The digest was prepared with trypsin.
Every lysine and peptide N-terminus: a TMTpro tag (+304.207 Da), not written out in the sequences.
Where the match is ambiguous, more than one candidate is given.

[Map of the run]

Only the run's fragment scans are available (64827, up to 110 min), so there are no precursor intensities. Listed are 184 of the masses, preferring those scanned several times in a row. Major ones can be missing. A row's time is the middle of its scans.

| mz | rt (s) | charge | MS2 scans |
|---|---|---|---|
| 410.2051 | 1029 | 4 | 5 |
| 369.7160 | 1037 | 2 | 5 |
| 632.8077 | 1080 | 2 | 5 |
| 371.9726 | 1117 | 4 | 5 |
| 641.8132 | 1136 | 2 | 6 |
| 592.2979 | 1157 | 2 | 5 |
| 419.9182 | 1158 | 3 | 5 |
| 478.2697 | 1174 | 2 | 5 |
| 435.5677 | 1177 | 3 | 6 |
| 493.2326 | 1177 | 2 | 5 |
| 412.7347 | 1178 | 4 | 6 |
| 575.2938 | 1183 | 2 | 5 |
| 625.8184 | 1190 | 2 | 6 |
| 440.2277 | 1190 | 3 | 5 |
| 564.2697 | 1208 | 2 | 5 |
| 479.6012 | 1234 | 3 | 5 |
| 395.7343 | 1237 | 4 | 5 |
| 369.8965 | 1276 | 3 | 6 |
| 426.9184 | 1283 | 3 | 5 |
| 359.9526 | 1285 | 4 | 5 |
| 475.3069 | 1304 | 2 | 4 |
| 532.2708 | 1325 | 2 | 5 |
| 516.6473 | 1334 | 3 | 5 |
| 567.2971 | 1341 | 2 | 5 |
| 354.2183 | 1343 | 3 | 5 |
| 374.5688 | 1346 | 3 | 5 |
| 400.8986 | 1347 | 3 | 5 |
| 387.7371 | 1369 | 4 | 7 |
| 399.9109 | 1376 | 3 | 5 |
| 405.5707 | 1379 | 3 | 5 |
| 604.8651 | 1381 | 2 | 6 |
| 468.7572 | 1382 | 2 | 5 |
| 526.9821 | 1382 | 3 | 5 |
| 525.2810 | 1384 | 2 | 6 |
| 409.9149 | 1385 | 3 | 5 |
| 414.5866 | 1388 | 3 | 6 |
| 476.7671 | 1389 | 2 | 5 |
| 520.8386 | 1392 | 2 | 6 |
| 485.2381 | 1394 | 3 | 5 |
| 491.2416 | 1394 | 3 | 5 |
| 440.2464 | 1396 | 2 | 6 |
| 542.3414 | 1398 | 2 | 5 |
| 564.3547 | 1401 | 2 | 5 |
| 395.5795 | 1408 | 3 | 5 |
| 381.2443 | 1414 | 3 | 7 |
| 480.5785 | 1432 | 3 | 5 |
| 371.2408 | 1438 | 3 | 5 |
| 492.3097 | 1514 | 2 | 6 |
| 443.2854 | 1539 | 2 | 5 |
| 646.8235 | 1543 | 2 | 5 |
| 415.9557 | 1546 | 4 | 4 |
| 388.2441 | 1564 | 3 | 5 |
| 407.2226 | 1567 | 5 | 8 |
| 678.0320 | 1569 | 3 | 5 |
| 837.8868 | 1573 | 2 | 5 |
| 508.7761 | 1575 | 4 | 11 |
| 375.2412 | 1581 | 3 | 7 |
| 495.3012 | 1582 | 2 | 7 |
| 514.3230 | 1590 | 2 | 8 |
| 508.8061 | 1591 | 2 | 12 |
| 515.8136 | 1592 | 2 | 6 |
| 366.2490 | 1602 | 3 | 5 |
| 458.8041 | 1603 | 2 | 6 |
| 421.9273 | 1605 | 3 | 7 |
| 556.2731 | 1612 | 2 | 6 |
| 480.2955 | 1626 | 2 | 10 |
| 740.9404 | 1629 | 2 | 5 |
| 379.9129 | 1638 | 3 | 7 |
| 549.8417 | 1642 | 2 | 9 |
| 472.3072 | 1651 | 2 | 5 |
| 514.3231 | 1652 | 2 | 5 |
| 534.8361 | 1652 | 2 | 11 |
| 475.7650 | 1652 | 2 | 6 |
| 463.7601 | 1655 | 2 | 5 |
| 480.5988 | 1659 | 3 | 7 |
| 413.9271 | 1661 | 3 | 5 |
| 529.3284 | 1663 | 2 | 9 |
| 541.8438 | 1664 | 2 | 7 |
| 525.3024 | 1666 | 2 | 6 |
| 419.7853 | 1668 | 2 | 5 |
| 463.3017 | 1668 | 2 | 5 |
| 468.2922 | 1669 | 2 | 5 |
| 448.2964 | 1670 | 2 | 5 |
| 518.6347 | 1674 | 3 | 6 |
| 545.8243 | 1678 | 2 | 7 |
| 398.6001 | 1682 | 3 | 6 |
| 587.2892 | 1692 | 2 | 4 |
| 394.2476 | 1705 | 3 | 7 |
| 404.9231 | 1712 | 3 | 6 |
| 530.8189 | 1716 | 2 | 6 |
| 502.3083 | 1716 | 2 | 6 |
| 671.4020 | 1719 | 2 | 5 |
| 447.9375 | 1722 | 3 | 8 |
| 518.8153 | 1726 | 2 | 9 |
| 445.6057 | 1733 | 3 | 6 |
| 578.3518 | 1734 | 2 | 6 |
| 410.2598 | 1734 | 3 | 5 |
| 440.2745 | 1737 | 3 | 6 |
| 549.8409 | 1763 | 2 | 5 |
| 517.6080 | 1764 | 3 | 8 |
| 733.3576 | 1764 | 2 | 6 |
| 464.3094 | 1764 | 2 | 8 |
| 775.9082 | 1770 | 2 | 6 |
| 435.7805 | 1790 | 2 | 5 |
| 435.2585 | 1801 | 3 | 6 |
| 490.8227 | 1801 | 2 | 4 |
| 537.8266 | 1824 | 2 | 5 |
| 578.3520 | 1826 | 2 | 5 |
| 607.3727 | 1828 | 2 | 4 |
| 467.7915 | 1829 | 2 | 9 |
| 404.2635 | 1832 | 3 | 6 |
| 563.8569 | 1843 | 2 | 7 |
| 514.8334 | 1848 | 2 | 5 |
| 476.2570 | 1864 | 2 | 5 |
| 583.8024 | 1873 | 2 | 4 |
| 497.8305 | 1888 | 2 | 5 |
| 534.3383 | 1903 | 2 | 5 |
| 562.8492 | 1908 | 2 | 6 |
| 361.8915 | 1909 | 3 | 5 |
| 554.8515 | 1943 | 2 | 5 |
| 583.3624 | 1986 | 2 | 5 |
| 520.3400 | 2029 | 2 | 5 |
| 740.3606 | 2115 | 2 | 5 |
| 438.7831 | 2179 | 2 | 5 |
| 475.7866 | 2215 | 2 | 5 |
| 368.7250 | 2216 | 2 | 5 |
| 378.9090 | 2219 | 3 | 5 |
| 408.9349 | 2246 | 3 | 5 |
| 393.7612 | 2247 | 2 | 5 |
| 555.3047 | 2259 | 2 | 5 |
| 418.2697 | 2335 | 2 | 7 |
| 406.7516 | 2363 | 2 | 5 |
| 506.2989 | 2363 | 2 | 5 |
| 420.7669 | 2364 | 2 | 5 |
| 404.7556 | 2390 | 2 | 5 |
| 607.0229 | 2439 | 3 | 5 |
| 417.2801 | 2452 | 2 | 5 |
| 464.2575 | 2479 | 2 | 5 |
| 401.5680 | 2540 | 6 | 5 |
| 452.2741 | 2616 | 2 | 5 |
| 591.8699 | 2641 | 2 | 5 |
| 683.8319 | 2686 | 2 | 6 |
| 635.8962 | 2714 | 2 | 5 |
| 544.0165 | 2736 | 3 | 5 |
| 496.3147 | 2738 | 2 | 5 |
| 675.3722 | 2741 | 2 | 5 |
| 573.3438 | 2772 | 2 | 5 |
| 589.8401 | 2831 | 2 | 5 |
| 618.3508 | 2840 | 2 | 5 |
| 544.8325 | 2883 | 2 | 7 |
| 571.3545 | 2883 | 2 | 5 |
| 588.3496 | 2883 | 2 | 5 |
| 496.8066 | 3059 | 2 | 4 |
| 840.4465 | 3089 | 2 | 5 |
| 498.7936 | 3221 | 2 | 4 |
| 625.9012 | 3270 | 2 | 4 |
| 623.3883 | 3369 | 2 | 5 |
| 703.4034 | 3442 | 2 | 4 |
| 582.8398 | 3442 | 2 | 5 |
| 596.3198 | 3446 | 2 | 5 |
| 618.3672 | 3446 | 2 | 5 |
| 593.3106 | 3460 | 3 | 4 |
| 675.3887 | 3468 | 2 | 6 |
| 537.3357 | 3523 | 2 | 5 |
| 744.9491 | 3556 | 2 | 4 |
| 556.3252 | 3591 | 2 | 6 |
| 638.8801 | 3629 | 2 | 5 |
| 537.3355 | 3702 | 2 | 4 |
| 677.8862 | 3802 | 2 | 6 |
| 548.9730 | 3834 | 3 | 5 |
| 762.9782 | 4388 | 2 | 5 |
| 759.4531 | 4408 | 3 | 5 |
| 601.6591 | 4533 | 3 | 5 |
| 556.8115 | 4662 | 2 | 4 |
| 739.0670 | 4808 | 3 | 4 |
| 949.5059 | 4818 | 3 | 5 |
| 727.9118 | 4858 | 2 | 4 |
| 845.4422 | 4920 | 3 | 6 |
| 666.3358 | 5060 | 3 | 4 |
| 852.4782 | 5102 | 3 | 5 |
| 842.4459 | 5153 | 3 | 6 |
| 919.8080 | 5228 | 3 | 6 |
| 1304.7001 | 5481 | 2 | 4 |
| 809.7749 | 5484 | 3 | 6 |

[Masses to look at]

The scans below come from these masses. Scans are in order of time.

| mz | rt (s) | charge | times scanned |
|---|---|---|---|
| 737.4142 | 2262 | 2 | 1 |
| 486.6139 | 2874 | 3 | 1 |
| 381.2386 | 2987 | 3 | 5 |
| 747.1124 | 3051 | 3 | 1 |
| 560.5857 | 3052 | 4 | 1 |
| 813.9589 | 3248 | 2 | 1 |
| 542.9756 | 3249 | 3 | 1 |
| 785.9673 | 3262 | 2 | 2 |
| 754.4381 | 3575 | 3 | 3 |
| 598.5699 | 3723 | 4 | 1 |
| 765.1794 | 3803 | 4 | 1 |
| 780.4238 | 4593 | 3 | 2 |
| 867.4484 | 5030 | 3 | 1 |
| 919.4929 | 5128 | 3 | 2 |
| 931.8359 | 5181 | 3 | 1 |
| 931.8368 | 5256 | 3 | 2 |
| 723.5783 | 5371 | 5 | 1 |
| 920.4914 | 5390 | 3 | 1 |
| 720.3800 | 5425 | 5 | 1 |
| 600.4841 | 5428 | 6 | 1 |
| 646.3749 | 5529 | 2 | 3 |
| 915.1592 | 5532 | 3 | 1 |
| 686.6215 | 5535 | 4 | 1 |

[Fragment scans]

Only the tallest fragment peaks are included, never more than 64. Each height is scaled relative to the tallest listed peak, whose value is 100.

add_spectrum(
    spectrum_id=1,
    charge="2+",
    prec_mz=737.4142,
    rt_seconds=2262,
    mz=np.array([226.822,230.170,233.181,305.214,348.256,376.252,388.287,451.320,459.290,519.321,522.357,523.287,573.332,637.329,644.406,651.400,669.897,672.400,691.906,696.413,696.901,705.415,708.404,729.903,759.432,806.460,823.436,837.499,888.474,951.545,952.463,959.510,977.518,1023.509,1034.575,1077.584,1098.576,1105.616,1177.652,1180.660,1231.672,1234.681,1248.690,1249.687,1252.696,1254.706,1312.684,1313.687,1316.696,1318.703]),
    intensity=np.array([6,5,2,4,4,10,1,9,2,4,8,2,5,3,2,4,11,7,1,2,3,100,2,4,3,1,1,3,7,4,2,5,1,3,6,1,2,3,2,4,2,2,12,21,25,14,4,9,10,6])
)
Ions assigned:
705.415	precursor-CH4SO++
376.252	b1
451.320	y1
522.357	y2
672.400	b4-CH4SO
888.474	b6-CH4SO
1034.575	y7-CH4SO
959.510	b7-CH4SO
573.332	b3-CH4SO
651.400	y3
305.214	cleaved tag
348.256	a1
951.545	y6
637.329	b3
759.432	b5-CH4SO
837.499	y5
1023.509	b7
459.290	b2-CH4SO
1098.576	y7
523.287	b2
823.436	b5
Top hit: AM(ox)NVSEAK (99%)

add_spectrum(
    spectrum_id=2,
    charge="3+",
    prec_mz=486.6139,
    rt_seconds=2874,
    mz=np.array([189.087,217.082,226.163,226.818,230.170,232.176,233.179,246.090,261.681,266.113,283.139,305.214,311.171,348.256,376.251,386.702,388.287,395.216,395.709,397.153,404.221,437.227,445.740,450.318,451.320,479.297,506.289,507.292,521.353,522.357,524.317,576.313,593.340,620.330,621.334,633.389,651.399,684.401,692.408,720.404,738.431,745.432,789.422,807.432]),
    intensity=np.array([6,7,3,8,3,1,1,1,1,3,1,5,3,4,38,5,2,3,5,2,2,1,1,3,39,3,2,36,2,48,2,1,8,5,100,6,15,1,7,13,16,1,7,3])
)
Relative to scan 1, this peptide measures about 15.99 Da lighter. Shared peaks include that scan's b1, y1, y2 and y3. Moved by the same mass: that scan's b2 to 507.292, b3 to 621.334, b5 to 807.432.
Ions assigned:
621.334	b3
522.357	y2
451.320	y1
376.251	b1
507.292	b2
738.431	y4
651.399	y3
720.404	b4
593.340	a3
789.422	b5-H2O
692.408	a4
217.082	internal SE
633.389	y3-H2O
189.087	internal SE-CO
305.214	cleaved tag
348.256	a1
807.432	b5
226.163	y1++
479.297	a2
246.090	internal MN
261.681	y2++
Top hit: AMNVSEAK (99%)

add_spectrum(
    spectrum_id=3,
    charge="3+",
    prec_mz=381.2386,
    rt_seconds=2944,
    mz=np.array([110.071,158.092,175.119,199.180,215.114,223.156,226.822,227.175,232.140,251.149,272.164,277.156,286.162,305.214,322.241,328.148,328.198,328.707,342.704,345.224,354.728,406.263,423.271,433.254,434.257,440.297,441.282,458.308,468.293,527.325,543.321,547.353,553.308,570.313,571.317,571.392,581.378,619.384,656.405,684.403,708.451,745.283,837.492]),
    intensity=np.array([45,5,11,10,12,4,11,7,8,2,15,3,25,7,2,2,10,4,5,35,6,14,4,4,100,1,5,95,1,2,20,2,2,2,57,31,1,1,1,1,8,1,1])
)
Ions assigned:
434.257	b1
458.308	y4
571.317	b2
110.071	imm H
345.224	y3
571.392	y5
286.162	b2++
543.321	a2
406.263	a1
215.114	y2-NH3
175.119	y1
328.198	y3-NH3
199.180	internal IL-CO
708.451	y6
232.140	y2
305.214	cleaved tag
227.175	internal IL
354.728	y6++
441.282	y4-NH3
158.092	y1-NH3
342.704	b3++
223.156	internal HI-CO
277.156	b2-H2O++
251.149	internal HI
553.308	b2-H2O
684.403	b3
440.297	y4-H2O
656.405	a3
Top hit: EHILLGR (99%)

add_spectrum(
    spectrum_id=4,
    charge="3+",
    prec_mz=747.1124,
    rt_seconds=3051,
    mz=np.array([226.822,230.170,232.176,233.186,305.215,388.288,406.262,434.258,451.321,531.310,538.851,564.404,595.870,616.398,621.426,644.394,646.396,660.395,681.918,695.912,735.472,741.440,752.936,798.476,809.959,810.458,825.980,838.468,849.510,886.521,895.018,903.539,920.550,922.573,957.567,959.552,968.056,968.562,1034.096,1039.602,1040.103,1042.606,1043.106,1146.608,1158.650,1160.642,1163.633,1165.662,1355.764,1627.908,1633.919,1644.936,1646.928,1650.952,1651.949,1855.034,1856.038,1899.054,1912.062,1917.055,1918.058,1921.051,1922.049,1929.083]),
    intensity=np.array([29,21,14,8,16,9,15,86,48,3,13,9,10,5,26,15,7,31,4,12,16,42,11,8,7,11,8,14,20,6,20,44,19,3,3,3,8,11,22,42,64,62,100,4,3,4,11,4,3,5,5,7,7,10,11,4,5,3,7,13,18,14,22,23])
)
Ions assigned:
434.258	b1
451.321	y1
903.539	y11++
741.440	precursor-NH3+++
660.395	b6++
621.426	y3
895.018	b11++
849.510	y5
920.550	y6
735.472	y4
305.215	cleaved tag
406.262	a1
644.394	b3
838.468	b10++
538.851	b4++
695.912	b7++
752.936	b8++
810.458	b9++ isotope
1163.633	y8
595.870	b5++
564.404	y2
798.476	y9++
809.959	b9++
616.398	a3
1146.608	y8-NH3
531.310	b2
957.567	internal PIKNEA
Top hit: EPIKNEANNGLK (99%)

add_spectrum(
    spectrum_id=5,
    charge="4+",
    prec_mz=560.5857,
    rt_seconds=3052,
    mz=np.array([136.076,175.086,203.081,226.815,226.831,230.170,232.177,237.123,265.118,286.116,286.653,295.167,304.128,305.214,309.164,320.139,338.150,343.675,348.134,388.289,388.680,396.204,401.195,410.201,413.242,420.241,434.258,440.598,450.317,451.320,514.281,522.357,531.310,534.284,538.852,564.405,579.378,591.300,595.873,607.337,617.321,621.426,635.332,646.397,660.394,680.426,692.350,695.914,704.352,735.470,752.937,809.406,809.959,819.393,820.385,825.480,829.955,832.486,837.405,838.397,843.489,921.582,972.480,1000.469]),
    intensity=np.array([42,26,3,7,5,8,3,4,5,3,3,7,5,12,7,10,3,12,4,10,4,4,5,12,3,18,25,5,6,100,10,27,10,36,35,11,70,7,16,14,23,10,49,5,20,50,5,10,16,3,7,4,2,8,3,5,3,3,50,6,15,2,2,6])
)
Same neutral mass as scan 4, at another charge and at about the same time. Recurring here: scan 4's b6++, b7++, b8++, b9++, y1, y2, y3 and y4.
Ions assigned:
451.320	y1
538.852	b4++
434.258	b1
660.394	b6++
595.873	b5++
305.214	cleaved tag
564.405	y2
695.914	b7++
531.310	b2
621.426	y3
752.937	b8++
829.955	b10-NH3++
832.486	y5-NH3
735.470	y4
286.116	internal NNG
809.959	b9++
Top hit: EPIKNEANNGLK (99%)

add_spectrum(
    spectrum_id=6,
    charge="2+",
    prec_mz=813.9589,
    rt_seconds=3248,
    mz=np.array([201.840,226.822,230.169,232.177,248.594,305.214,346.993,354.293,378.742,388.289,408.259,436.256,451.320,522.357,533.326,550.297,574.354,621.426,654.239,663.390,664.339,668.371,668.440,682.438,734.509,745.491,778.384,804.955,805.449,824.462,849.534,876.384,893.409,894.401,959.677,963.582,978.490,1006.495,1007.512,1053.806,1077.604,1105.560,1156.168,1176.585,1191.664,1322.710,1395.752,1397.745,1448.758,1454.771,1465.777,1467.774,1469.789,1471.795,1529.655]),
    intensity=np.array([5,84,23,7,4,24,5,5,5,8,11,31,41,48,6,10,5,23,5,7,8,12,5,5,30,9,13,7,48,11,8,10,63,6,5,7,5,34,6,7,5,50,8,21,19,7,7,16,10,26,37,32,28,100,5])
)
Ions assigned:
893.409	b5
1105.560	b7
805.449	precursor-NH3++
522.357	y2
451.320	y1
1006.495	b6
436.256	b1
734.509	y4
305.214	cleaved tag
621.426	y3
1176.585	b8
1191.664	y8
778.384	b4
408.259	a1
550.297	b2
876.384	b5-NH3
664.339	b3
849.534	y5
963.582	y6
804.955	precursor-H2O++
Top hit: MNNNDLVAK (99%)

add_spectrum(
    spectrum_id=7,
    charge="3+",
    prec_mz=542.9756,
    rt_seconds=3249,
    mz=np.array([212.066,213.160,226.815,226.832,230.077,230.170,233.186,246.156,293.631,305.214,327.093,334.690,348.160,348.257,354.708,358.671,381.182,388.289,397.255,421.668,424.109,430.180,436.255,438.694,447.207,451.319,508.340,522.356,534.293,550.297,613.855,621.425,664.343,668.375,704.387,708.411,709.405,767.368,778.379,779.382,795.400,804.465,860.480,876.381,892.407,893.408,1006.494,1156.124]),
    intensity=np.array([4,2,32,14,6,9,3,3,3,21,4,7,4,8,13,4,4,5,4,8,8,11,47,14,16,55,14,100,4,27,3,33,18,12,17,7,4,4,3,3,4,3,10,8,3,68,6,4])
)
The same neutral mass as scan 6, in a different charge state and at about the same time. Shared peaks include that scan's b2, b3, b4, b5, b6, y1, y2 and y3.
Ions assigned:
522.356	y2
893.408	b5
451.319	y1
436.255	b1
621.425	y3
550.297	b2
305.214	cleaved tag
664.343	b3
876.381	b5-NH3
1006.494	b6
230.077	internal ND
779.382	b4 isotope
778.379	b4
213.160	internal LV
Top hit: MNNNDLVAK (99%)

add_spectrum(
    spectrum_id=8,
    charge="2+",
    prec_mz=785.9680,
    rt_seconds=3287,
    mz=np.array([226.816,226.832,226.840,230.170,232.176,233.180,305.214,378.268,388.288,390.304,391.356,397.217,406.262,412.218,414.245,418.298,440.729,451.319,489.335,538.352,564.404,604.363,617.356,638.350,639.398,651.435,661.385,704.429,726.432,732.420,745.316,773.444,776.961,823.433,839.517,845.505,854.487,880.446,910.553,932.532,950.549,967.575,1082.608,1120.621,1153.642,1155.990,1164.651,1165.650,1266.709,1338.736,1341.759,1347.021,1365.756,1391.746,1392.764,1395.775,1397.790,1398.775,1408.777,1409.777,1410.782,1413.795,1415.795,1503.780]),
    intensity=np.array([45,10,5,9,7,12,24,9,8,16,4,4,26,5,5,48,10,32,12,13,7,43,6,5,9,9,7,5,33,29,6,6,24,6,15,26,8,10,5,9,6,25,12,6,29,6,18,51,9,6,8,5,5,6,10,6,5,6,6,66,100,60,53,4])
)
Ions assigned:
418.298	b1
604.363	b3
726.432	y4
451.319	y1
1153.642	y9
732.420	b5
845.505	b6
967.575	y7
305.214	cleaved tag
776.961	precursor-H2O++
390.304	a1
839.517	y5
538.352	y2
489.335	b2
1082.608	y8
639.398	y3
932.532	b7
661.385	b4
950.549	y7-NH3
1120.621	b9
704.429	a5
910.553	y6
Top hit: IAN(deam)GAISTSK (99%)

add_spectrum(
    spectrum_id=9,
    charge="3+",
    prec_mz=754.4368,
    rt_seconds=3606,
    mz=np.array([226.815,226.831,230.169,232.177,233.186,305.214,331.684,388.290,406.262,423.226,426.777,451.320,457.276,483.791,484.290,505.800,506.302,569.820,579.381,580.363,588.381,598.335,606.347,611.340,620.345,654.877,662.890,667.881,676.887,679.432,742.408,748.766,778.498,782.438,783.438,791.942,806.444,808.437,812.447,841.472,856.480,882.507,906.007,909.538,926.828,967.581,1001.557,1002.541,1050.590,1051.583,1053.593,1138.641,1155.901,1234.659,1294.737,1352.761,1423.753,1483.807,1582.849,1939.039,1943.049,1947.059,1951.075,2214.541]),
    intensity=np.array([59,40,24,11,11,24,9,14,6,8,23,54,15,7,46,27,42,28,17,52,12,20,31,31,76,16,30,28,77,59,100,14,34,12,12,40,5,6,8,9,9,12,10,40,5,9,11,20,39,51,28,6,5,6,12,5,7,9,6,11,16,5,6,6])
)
Ions assigned:
742.408	b8++
676.887	b7++
620.345	b6++
679.432	y3
451.320	y1
580.363	y2
484.290	b3++
909.538	y5
791.942	b9++
778.498	y4
611.340	b6-H2O++
667.881	b7-H2O++
569.820	b5++
305.214	cleaved tag
426.777	b2++
748.766	precursor-NH3+++
1294.737	y9
906.007	b11++
841.472	b10++
1483.807	b8
967.581	b3
1138.641	b5
1352.761	b7
Top hit: KDDGNTIMVVQ(deam)K (99%)

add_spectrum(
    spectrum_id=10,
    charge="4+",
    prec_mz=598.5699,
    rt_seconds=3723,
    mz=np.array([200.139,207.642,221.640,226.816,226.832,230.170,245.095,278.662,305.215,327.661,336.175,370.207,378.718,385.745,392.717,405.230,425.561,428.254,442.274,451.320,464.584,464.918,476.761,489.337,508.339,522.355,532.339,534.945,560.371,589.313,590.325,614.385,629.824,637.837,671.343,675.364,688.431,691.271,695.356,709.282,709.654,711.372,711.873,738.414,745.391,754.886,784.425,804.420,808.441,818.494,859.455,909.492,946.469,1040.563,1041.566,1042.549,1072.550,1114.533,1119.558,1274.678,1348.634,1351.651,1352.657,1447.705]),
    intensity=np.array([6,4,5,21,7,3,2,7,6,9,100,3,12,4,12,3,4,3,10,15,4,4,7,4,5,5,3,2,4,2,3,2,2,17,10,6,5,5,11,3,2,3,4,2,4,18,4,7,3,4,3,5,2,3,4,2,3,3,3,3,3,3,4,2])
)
Ions assigned:
336.175	b3++
754.886	y9++
637.837	y7++
451.320	y1
392.717	b4++
442.274	b1
671.343	b3
327.661	b3-NH3++
476.761	b6-H2O++
278.662	b2++
804.420	y10++
305.215	cleaved tag
221.640	b1++
711.873	y8++ isotope
784.425	b4
385.745	y3++
425.561	y7+++
1274.678	y7
711.372	y8++
614.385	y2
589.313	y6++
Top hit: HNDLVSFPYEDRYK (99%)

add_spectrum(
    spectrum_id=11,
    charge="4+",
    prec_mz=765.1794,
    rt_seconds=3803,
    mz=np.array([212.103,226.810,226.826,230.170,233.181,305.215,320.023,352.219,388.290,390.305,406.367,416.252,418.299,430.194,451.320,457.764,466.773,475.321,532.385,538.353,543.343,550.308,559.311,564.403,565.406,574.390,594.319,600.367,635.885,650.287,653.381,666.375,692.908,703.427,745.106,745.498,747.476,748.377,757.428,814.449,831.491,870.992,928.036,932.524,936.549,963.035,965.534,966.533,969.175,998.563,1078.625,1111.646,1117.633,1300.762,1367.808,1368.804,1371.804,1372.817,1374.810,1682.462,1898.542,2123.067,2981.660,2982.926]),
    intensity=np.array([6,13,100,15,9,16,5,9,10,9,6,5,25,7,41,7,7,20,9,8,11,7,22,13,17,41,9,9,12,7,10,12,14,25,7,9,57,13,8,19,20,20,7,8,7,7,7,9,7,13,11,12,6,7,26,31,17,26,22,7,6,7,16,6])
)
Ions assigned:
451.320	y1
574.390	b3
703.427	b4
870.992	y10++
475.321	b2
831.491	b5
814.449	y9++
305.215	cleaved tag
692.908	y7++
635.885	y6++
543.343	y4++
653.381	y3
600.367	y5++
538.353	y2
757.428	y8++
Top hit: GLVEQTNASLLNENANKDSK (98%)

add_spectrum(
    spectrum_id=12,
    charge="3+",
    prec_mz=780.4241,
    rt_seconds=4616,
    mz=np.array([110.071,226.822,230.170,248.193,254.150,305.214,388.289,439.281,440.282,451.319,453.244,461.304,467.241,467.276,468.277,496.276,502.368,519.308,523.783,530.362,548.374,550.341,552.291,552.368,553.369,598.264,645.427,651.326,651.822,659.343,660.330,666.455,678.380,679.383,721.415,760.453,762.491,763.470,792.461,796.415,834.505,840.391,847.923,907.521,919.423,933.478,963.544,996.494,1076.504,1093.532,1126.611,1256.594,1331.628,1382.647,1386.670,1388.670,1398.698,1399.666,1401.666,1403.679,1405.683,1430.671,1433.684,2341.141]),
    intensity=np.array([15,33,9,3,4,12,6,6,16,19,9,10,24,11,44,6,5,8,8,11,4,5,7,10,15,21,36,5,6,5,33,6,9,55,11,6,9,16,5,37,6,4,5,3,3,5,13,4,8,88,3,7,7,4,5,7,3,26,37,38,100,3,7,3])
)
Ions assigned:
796.415	b4
645.427	y3
660.330	b9++
467.241	b5++
110.071	imm H
305.214	cleaved tag
530.362	y2-H2O
519.308	b2
523.783	b6++
552.291	b7++
651.822	b9-NH3++
760.453	y4
847.923	b12++
651.326	b9-H2O++
933.478	b5
792.461	internal FDPK
548.374	y2
907.521	y5
Top hit: VDYNHLGTDIFDPKP (99%)

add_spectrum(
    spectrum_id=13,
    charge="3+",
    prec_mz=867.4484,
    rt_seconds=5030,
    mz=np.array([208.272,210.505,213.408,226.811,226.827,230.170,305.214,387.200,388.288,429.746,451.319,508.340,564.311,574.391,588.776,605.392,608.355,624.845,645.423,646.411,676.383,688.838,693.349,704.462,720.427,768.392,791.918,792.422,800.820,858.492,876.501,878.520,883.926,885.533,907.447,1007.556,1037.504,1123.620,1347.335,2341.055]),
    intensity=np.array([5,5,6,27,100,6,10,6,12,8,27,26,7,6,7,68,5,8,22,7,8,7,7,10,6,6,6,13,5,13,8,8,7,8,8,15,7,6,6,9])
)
Ions assigned: none made
Top hit: none found

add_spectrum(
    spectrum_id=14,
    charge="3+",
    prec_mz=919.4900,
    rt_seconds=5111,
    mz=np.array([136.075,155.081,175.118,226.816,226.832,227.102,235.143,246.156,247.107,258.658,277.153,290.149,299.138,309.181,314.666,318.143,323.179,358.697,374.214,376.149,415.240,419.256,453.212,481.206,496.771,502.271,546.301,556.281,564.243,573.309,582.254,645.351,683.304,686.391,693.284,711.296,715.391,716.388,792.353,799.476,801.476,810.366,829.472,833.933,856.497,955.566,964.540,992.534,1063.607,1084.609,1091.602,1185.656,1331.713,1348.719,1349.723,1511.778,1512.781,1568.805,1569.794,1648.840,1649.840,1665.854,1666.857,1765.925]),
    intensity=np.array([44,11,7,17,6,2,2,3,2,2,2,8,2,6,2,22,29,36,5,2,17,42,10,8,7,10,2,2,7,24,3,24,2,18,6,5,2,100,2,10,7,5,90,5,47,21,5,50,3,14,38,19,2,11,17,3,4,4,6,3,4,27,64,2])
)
Ions assigned:
716.388	b4
829.472	b5
992.534	b6
856.497	y8
136.075	imm Y
419.256	b1
1091.602	b7
1665.854	y15
573.309	y5
645.351	b3
318.143	internal PGY
955.566	y9
1185.656	y11
686.391	y6
1349.723	y12 isotope
1084.609	y10
155.081	internal PG
1348.719	y12
502.271	y4
799.476	y7
481.206	internal PGYY
175.118	y1
801.476	a5
711.296	internal PGYYTE
374.214	y3
964.540	a6
1649.840	y15-NH3 isotope
1568.805	y14
1512.781	y13 isotope
1063.607	a7
1648.840	y15-NH3
582.254	internal PGYYT
1511.778	y13
246.156	y2
227.102	internal PE
277.153	internal IY
556.281	y5-NH3
Top hit: NPEAIYVPGYYTEVGLIAQQAR (99%)

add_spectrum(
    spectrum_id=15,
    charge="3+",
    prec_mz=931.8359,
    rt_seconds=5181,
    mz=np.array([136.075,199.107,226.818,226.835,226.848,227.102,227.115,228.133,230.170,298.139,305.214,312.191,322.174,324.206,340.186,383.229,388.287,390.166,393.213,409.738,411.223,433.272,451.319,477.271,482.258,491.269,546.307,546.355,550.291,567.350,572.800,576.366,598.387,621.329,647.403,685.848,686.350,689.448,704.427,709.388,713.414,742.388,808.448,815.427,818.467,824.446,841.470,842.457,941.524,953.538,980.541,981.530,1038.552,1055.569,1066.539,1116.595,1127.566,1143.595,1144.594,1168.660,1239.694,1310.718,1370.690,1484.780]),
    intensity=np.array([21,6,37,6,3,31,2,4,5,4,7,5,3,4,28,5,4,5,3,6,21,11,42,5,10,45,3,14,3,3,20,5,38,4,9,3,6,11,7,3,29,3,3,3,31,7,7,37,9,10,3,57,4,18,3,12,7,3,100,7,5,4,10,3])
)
Ions assigned:
1144.594	b7
981.530	b6
451.319	y1
598.387	y2
842.457	y4
227.102	internal PE
818.467	b5
713.414	y3
340.186	internal PEL
136.075	imm Y
411.223	internal PELA
1055.569	y6
546.355	b2
1116.595	a7
433.272	b1
953.538	a6
1370.690	b9
482.258	internal PELAA
647.403	b3
941.524	y5
1168.660	y7
704.427	b4
824.446	y4-H2O
305.214	cleaved tag
1127.566	b7-NH3
199.107	internal PE-CO
1239.694	y8
390.166	internal YPE
228.133	internal LN
1310.718	y9
322.174	internal PEL-H2O
Top hit: QITGNYYPELAALNVEN(deam)FK (99%)

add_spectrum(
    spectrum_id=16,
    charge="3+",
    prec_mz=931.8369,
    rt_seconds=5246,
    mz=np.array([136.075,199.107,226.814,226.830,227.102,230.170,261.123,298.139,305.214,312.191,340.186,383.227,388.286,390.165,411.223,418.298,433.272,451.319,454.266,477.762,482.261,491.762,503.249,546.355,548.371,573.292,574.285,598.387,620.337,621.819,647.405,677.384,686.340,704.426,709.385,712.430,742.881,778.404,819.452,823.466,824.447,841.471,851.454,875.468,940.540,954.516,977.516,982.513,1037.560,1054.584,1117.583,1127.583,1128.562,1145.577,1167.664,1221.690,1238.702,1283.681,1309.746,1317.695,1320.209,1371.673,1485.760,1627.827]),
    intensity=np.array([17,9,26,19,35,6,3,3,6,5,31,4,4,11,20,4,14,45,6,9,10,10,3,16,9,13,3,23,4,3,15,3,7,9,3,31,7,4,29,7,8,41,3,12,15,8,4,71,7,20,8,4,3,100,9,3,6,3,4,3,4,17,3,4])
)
The same precursor as scan 15. A modification may sit on another residue here, which would move the fragments between the two sites. Recurring here: that scan's b1, b2, b3, b4, y1 and y2.
Ions assigned:
1145.577	b7
982.513	b6
451.319	y1
841.471	y4
227.102	internal PE
340.186	internal PEL
712.430	y3
819.452	b5
598.387	y2
411.223	internal PELA
1054.584	y6
1371.673	b9
136.075	imm Y
546.355	b2
940.540	y5
647.405	b3
433.272	b1
390.165	internal YPE
482.261	internal PELAA
704.426	b4
199.107	internal PE-CO
1167.664	y7
1117.583	a7
954.516	a6
824.447	y4-NH3
823.466	y4-H2O
1037.560	y6-NH3
305.214	cleaved tag
1238.702	y8
1309.746	y9
503.249	internal YPEL
261.123	internal YP
Top hit: QITGN(deam)YYPELAALNVENFK (99%)

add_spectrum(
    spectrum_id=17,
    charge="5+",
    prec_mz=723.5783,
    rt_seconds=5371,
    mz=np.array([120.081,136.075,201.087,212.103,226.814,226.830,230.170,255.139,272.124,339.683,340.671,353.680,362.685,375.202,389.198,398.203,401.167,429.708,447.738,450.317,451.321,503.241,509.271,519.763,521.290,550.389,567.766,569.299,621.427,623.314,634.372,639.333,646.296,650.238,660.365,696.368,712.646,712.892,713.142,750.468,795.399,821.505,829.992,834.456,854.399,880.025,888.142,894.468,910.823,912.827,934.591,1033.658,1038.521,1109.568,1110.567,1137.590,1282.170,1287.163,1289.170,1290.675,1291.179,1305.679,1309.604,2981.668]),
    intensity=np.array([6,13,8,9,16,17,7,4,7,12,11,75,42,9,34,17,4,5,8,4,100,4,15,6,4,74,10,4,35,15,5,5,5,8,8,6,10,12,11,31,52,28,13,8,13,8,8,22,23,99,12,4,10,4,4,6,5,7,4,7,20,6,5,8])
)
Ions assigned:
451.321	y1
550.389	y2
795.399	b5
621.427	y3
750.468	y4
821.505	y5
894.468	b6
623.314	b3
509.271	b2
136.075	imm Y
934.591	y6
660.365	b4-CH4SO
272.124	internal VGD
1309.604	b11
401.167	internal VGDE
1033.658	y7
Top hit: GM(ox)NTAVGDEGGYAPNLGSNAEALAVIAEAVK (90%)

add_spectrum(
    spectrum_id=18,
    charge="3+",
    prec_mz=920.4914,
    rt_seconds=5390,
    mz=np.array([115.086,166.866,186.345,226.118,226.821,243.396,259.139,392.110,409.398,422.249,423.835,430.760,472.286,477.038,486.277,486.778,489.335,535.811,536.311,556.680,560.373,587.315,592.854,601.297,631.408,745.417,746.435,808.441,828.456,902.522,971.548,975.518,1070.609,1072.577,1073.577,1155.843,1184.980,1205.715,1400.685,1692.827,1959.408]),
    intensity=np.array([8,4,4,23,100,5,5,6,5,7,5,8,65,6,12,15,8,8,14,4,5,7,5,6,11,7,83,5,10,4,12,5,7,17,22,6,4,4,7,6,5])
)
Ions assigned:
746.435	b5
472.286	y4
226.118	internal PQ
1073.577	y10 isotope
1072.577	y10
971.548	b7
631.408	b4
828.456	y8
489.335	b2
1070.609	b8
587.315	y5
392.110	internal M(ox)DE
601.297	internal PFGALD
259.139	y2-NH3
975.518	y9
560.373	b3
Top hit: ALAADPQVLLM(ox)DEPFGALDPVTR (99%)

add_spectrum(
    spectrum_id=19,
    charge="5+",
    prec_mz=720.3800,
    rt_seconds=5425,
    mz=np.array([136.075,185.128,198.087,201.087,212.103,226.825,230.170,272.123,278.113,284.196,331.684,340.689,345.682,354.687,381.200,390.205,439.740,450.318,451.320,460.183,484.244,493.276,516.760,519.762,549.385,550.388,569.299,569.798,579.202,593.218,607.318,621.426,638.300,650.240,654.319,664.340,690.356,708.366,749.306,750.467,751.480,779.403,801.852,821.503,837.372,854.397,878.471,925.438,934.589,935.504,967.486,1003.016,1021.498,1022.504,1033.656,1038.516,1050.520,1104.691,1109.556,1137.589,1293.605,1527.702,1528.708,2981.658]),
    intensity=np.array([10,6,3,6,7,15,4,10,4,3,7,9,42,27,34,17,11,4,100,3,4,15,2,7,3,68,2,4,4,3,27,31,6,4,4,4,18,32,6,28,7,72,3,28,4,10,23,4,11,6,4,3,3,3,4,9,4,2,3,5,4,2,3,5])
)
Against scan 17, the neutral mass is about 15.99 Da lighter. Recurring here: scan 17's y1, y2, y3, y4, y5, y6 and y7. Shifted by that mass: that scan's b2 to 493.276, b3 to 607.318, b5 to 779.403, b6 to 878.471, b11 to 1293.605.
Ions assigned:
451.320	y1
779.403	b5
550.388	y2
708.366	b4
621.426	y3
750.467	y4
821.503	y5
607.318	b3
878.471	b6
690.356	b4-H2O
493.276	b2
934.589	y6
136.075	imm Y
272.123	internal VGD
212.103	internal PN
201.087	internal AE
185.128	internal AL
1050.520	b8
1033.656	y7
278.113	internal GGY
1293.605	b11
284.196	internal LAV
1528.708	b13 isotope
1104.691	y8
1527.702	b13
Top hit: GMNTAVGDEGGYAPNLGSNAEALAVIAEAVK (99%)

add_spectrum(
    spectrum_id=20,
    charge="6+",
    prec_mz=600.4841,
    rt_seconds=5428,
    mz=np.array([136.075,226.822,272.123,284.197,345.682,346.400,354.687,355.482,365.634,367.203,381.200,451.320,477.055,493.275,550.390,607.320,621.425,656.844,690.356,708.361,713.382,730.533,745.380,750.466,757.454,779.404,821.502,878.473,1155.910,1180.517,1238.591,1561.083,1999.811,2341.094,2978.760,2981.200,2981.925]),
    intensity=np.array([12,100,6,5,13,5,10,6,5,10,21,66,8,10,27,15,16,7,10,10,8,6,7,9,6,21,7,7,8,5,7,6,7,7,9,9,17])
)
The same neutral mass as scan 19, in a different charge state and at about the same time. Shared peaks include that scan's b4, b5, b6, y1, y2, y3, y4 and y5.
Ions assigned:
451.320	y1
550.390	y2
779.404	b5
621.425	y3
607.320	b3
136.075	imm Y
493.275	b2
708.361	b4
690.356	b4-H2O
750.466	y4
821.502	y5
878.473	b6
272.123	internal VGD
284.197	internal LAV
Top hit: GMNTAVGDEGGYAPNLGSNAEALAVIAEAVK (90%)

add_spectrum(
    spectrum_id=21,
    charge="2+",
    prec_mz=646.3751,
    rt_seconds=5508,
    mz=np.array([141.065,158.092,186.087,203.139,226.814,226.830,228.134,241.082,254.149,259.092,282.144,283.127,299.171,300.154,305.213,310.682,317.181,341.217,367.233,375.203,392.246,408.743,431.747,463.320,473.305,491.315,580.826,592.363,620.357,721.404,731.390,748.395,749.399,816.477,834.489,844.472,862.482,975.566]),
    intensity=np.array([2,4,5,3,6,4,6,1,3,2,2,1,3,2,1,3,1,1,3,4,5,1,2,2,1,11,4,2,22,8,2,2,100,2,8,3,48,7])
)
Ions assigned:
749.399	b4
862.482	b5
620.357	b3
491.315	b2
721.404	a4
834.489	a5
975.566	b6
228.134	internal LN
392.246	b1
186.087	internal NA
158.092	internal NA-CO
203.139	y2
299.171	y3-H2O
844.472	b5-H2O
731.390	b4-H2O
259.092	internal EE
463.320	a2
300.154	y3-NH3
592.363	a3
317.181	y3
341.217	internal ILN
473.305	b2-H2O
241.082	internal EE-H2O
305.213	cleaved tag
Top hit: SVEEILNAL (99%)

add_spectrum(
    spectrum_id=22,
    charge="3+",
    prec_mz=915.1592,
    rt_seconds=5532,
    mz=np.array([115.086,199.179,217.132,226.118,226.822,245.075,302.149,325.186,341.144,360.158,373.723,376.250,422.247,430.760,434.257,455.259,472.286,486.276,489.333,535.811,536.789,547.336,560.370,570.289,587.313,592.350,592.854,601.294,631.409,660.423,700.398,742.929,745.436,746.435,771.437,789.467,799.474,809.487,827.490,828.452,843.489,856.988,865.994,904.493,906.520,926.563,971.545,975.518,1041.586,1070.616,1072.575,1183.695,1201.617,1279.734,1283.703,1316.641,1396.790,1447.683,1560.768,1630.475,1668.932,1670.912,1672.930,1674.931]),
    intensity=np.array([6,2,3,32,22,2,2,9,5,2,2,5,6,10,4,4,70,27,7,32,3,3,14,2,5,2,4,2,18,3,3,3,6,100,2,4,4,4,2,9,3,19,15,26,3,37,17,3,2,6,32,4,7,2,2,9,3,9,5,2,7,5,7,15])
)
Relative to scan 18, the neutral mass is about 16.00 Da lighter. Shared peaks include scan 18's b5, b7, b8, y4, y5, y8, y9 and y10.
Ions assigned:
746.435	b5
472.286	y4
226.118	internal PQ
1072.575	y10
631.409	b4
971.545	b7
560.370	b3
325.186	internal PQV
1316.641	y12
828.452	y8
1447.683	y13
1201.617	y11
489.333	b2
1070.616	b8
587.313	y5
341.144	internal DPQ
376.250	b1
1560.768	y14
455.259	y4-NH3
1183.695	b9
975.518	y9
843.489	b6
536.789	y10++
700.398	y6
245.075	internal DE
570.289	y5-NH3
360.158	internal LMD
601.294	internal PFGALD
771.437	y7
302.149	internal PFG
Top hit: ALAADPQVLLMDEPFGALDPVTR (99%)

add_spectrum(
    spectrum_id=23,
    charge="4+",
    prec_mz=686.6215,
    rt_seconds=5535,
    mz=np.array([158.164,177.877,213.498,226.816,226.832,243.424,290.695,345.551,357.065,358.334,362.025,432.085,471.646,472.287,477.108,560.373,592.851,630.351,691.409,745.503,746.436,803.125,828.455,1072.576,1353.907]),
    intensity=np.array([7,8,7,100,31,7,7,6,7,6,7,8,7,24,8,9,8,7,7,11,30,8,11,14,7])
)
The same neutral mass as scan 22, at another charge and at about the same time. The peaks in common include scan 22's b3, b5, y4, y8 and y10.
Ions assigned:
746.436	b5
472.287	y4
1072.576	y10
828.455	y8
560.373	b3
Top hit: ALAADPQVLLMDEPFGALDPVTR (60%)

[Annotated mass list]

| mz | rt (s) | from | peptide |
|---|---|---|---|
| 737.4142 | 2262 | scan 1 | AM(ox)NVSEAK |
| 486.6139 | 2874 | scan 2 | AMNVSEAK |
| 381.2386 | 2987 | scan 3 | EHILLGR |
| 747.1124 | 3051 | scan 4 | EPIKNEANNGLK |
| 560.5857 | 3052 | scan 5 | EPIKNEANNGLK |
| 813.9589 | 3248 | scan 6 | MNNNDLVAK |
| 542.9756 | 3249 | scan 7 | MNNNDLVAK |
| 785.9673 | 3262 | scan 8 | IAN(deam)GAISTSK |
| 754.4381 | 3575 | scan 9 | KDDGNTIMVVQ(deam)K |
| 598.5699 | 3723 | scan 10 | HNDLVSFPYEDRYK |
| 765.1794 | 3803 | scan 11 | GLVEQTNASLLNENANKDSK |
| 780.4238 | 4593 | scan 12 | VDYNHLGTDIFDPKP |
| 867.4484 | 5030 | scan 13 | no label |
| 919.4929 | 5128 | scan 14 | NPEAIYVPGYYTEVGLIAQQAR |
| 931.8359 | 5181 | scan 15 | QITGNYYPELAALNVEN(deam)FK |
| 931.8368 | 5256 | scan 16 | QITGN(deam)YYPELAALNVENFK |
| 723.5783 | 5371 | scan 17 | GM(ox)NTAVGDEGGYAPNLGSNAEALAVIAEAVK |
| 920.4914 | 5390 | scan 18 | ALAADPQVLLM(ox)DEPFGALDPVTR |
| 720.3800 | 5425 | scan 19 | GMNTAVGDEGGYAPNLGSNAEALAVIAEAVK |
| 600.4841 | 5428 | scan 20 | GMNTAVGDEGGYAPNLGSNAEALAVIAEAVK |
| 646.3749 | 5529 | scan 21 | SVEEILNAL |
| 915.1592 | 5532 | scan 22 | ALAADPQVLLMDEPFGALDPVTR |
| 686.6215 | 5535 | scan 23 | ALAADPQVLLMDEPFGALDPVTR (uncertain) |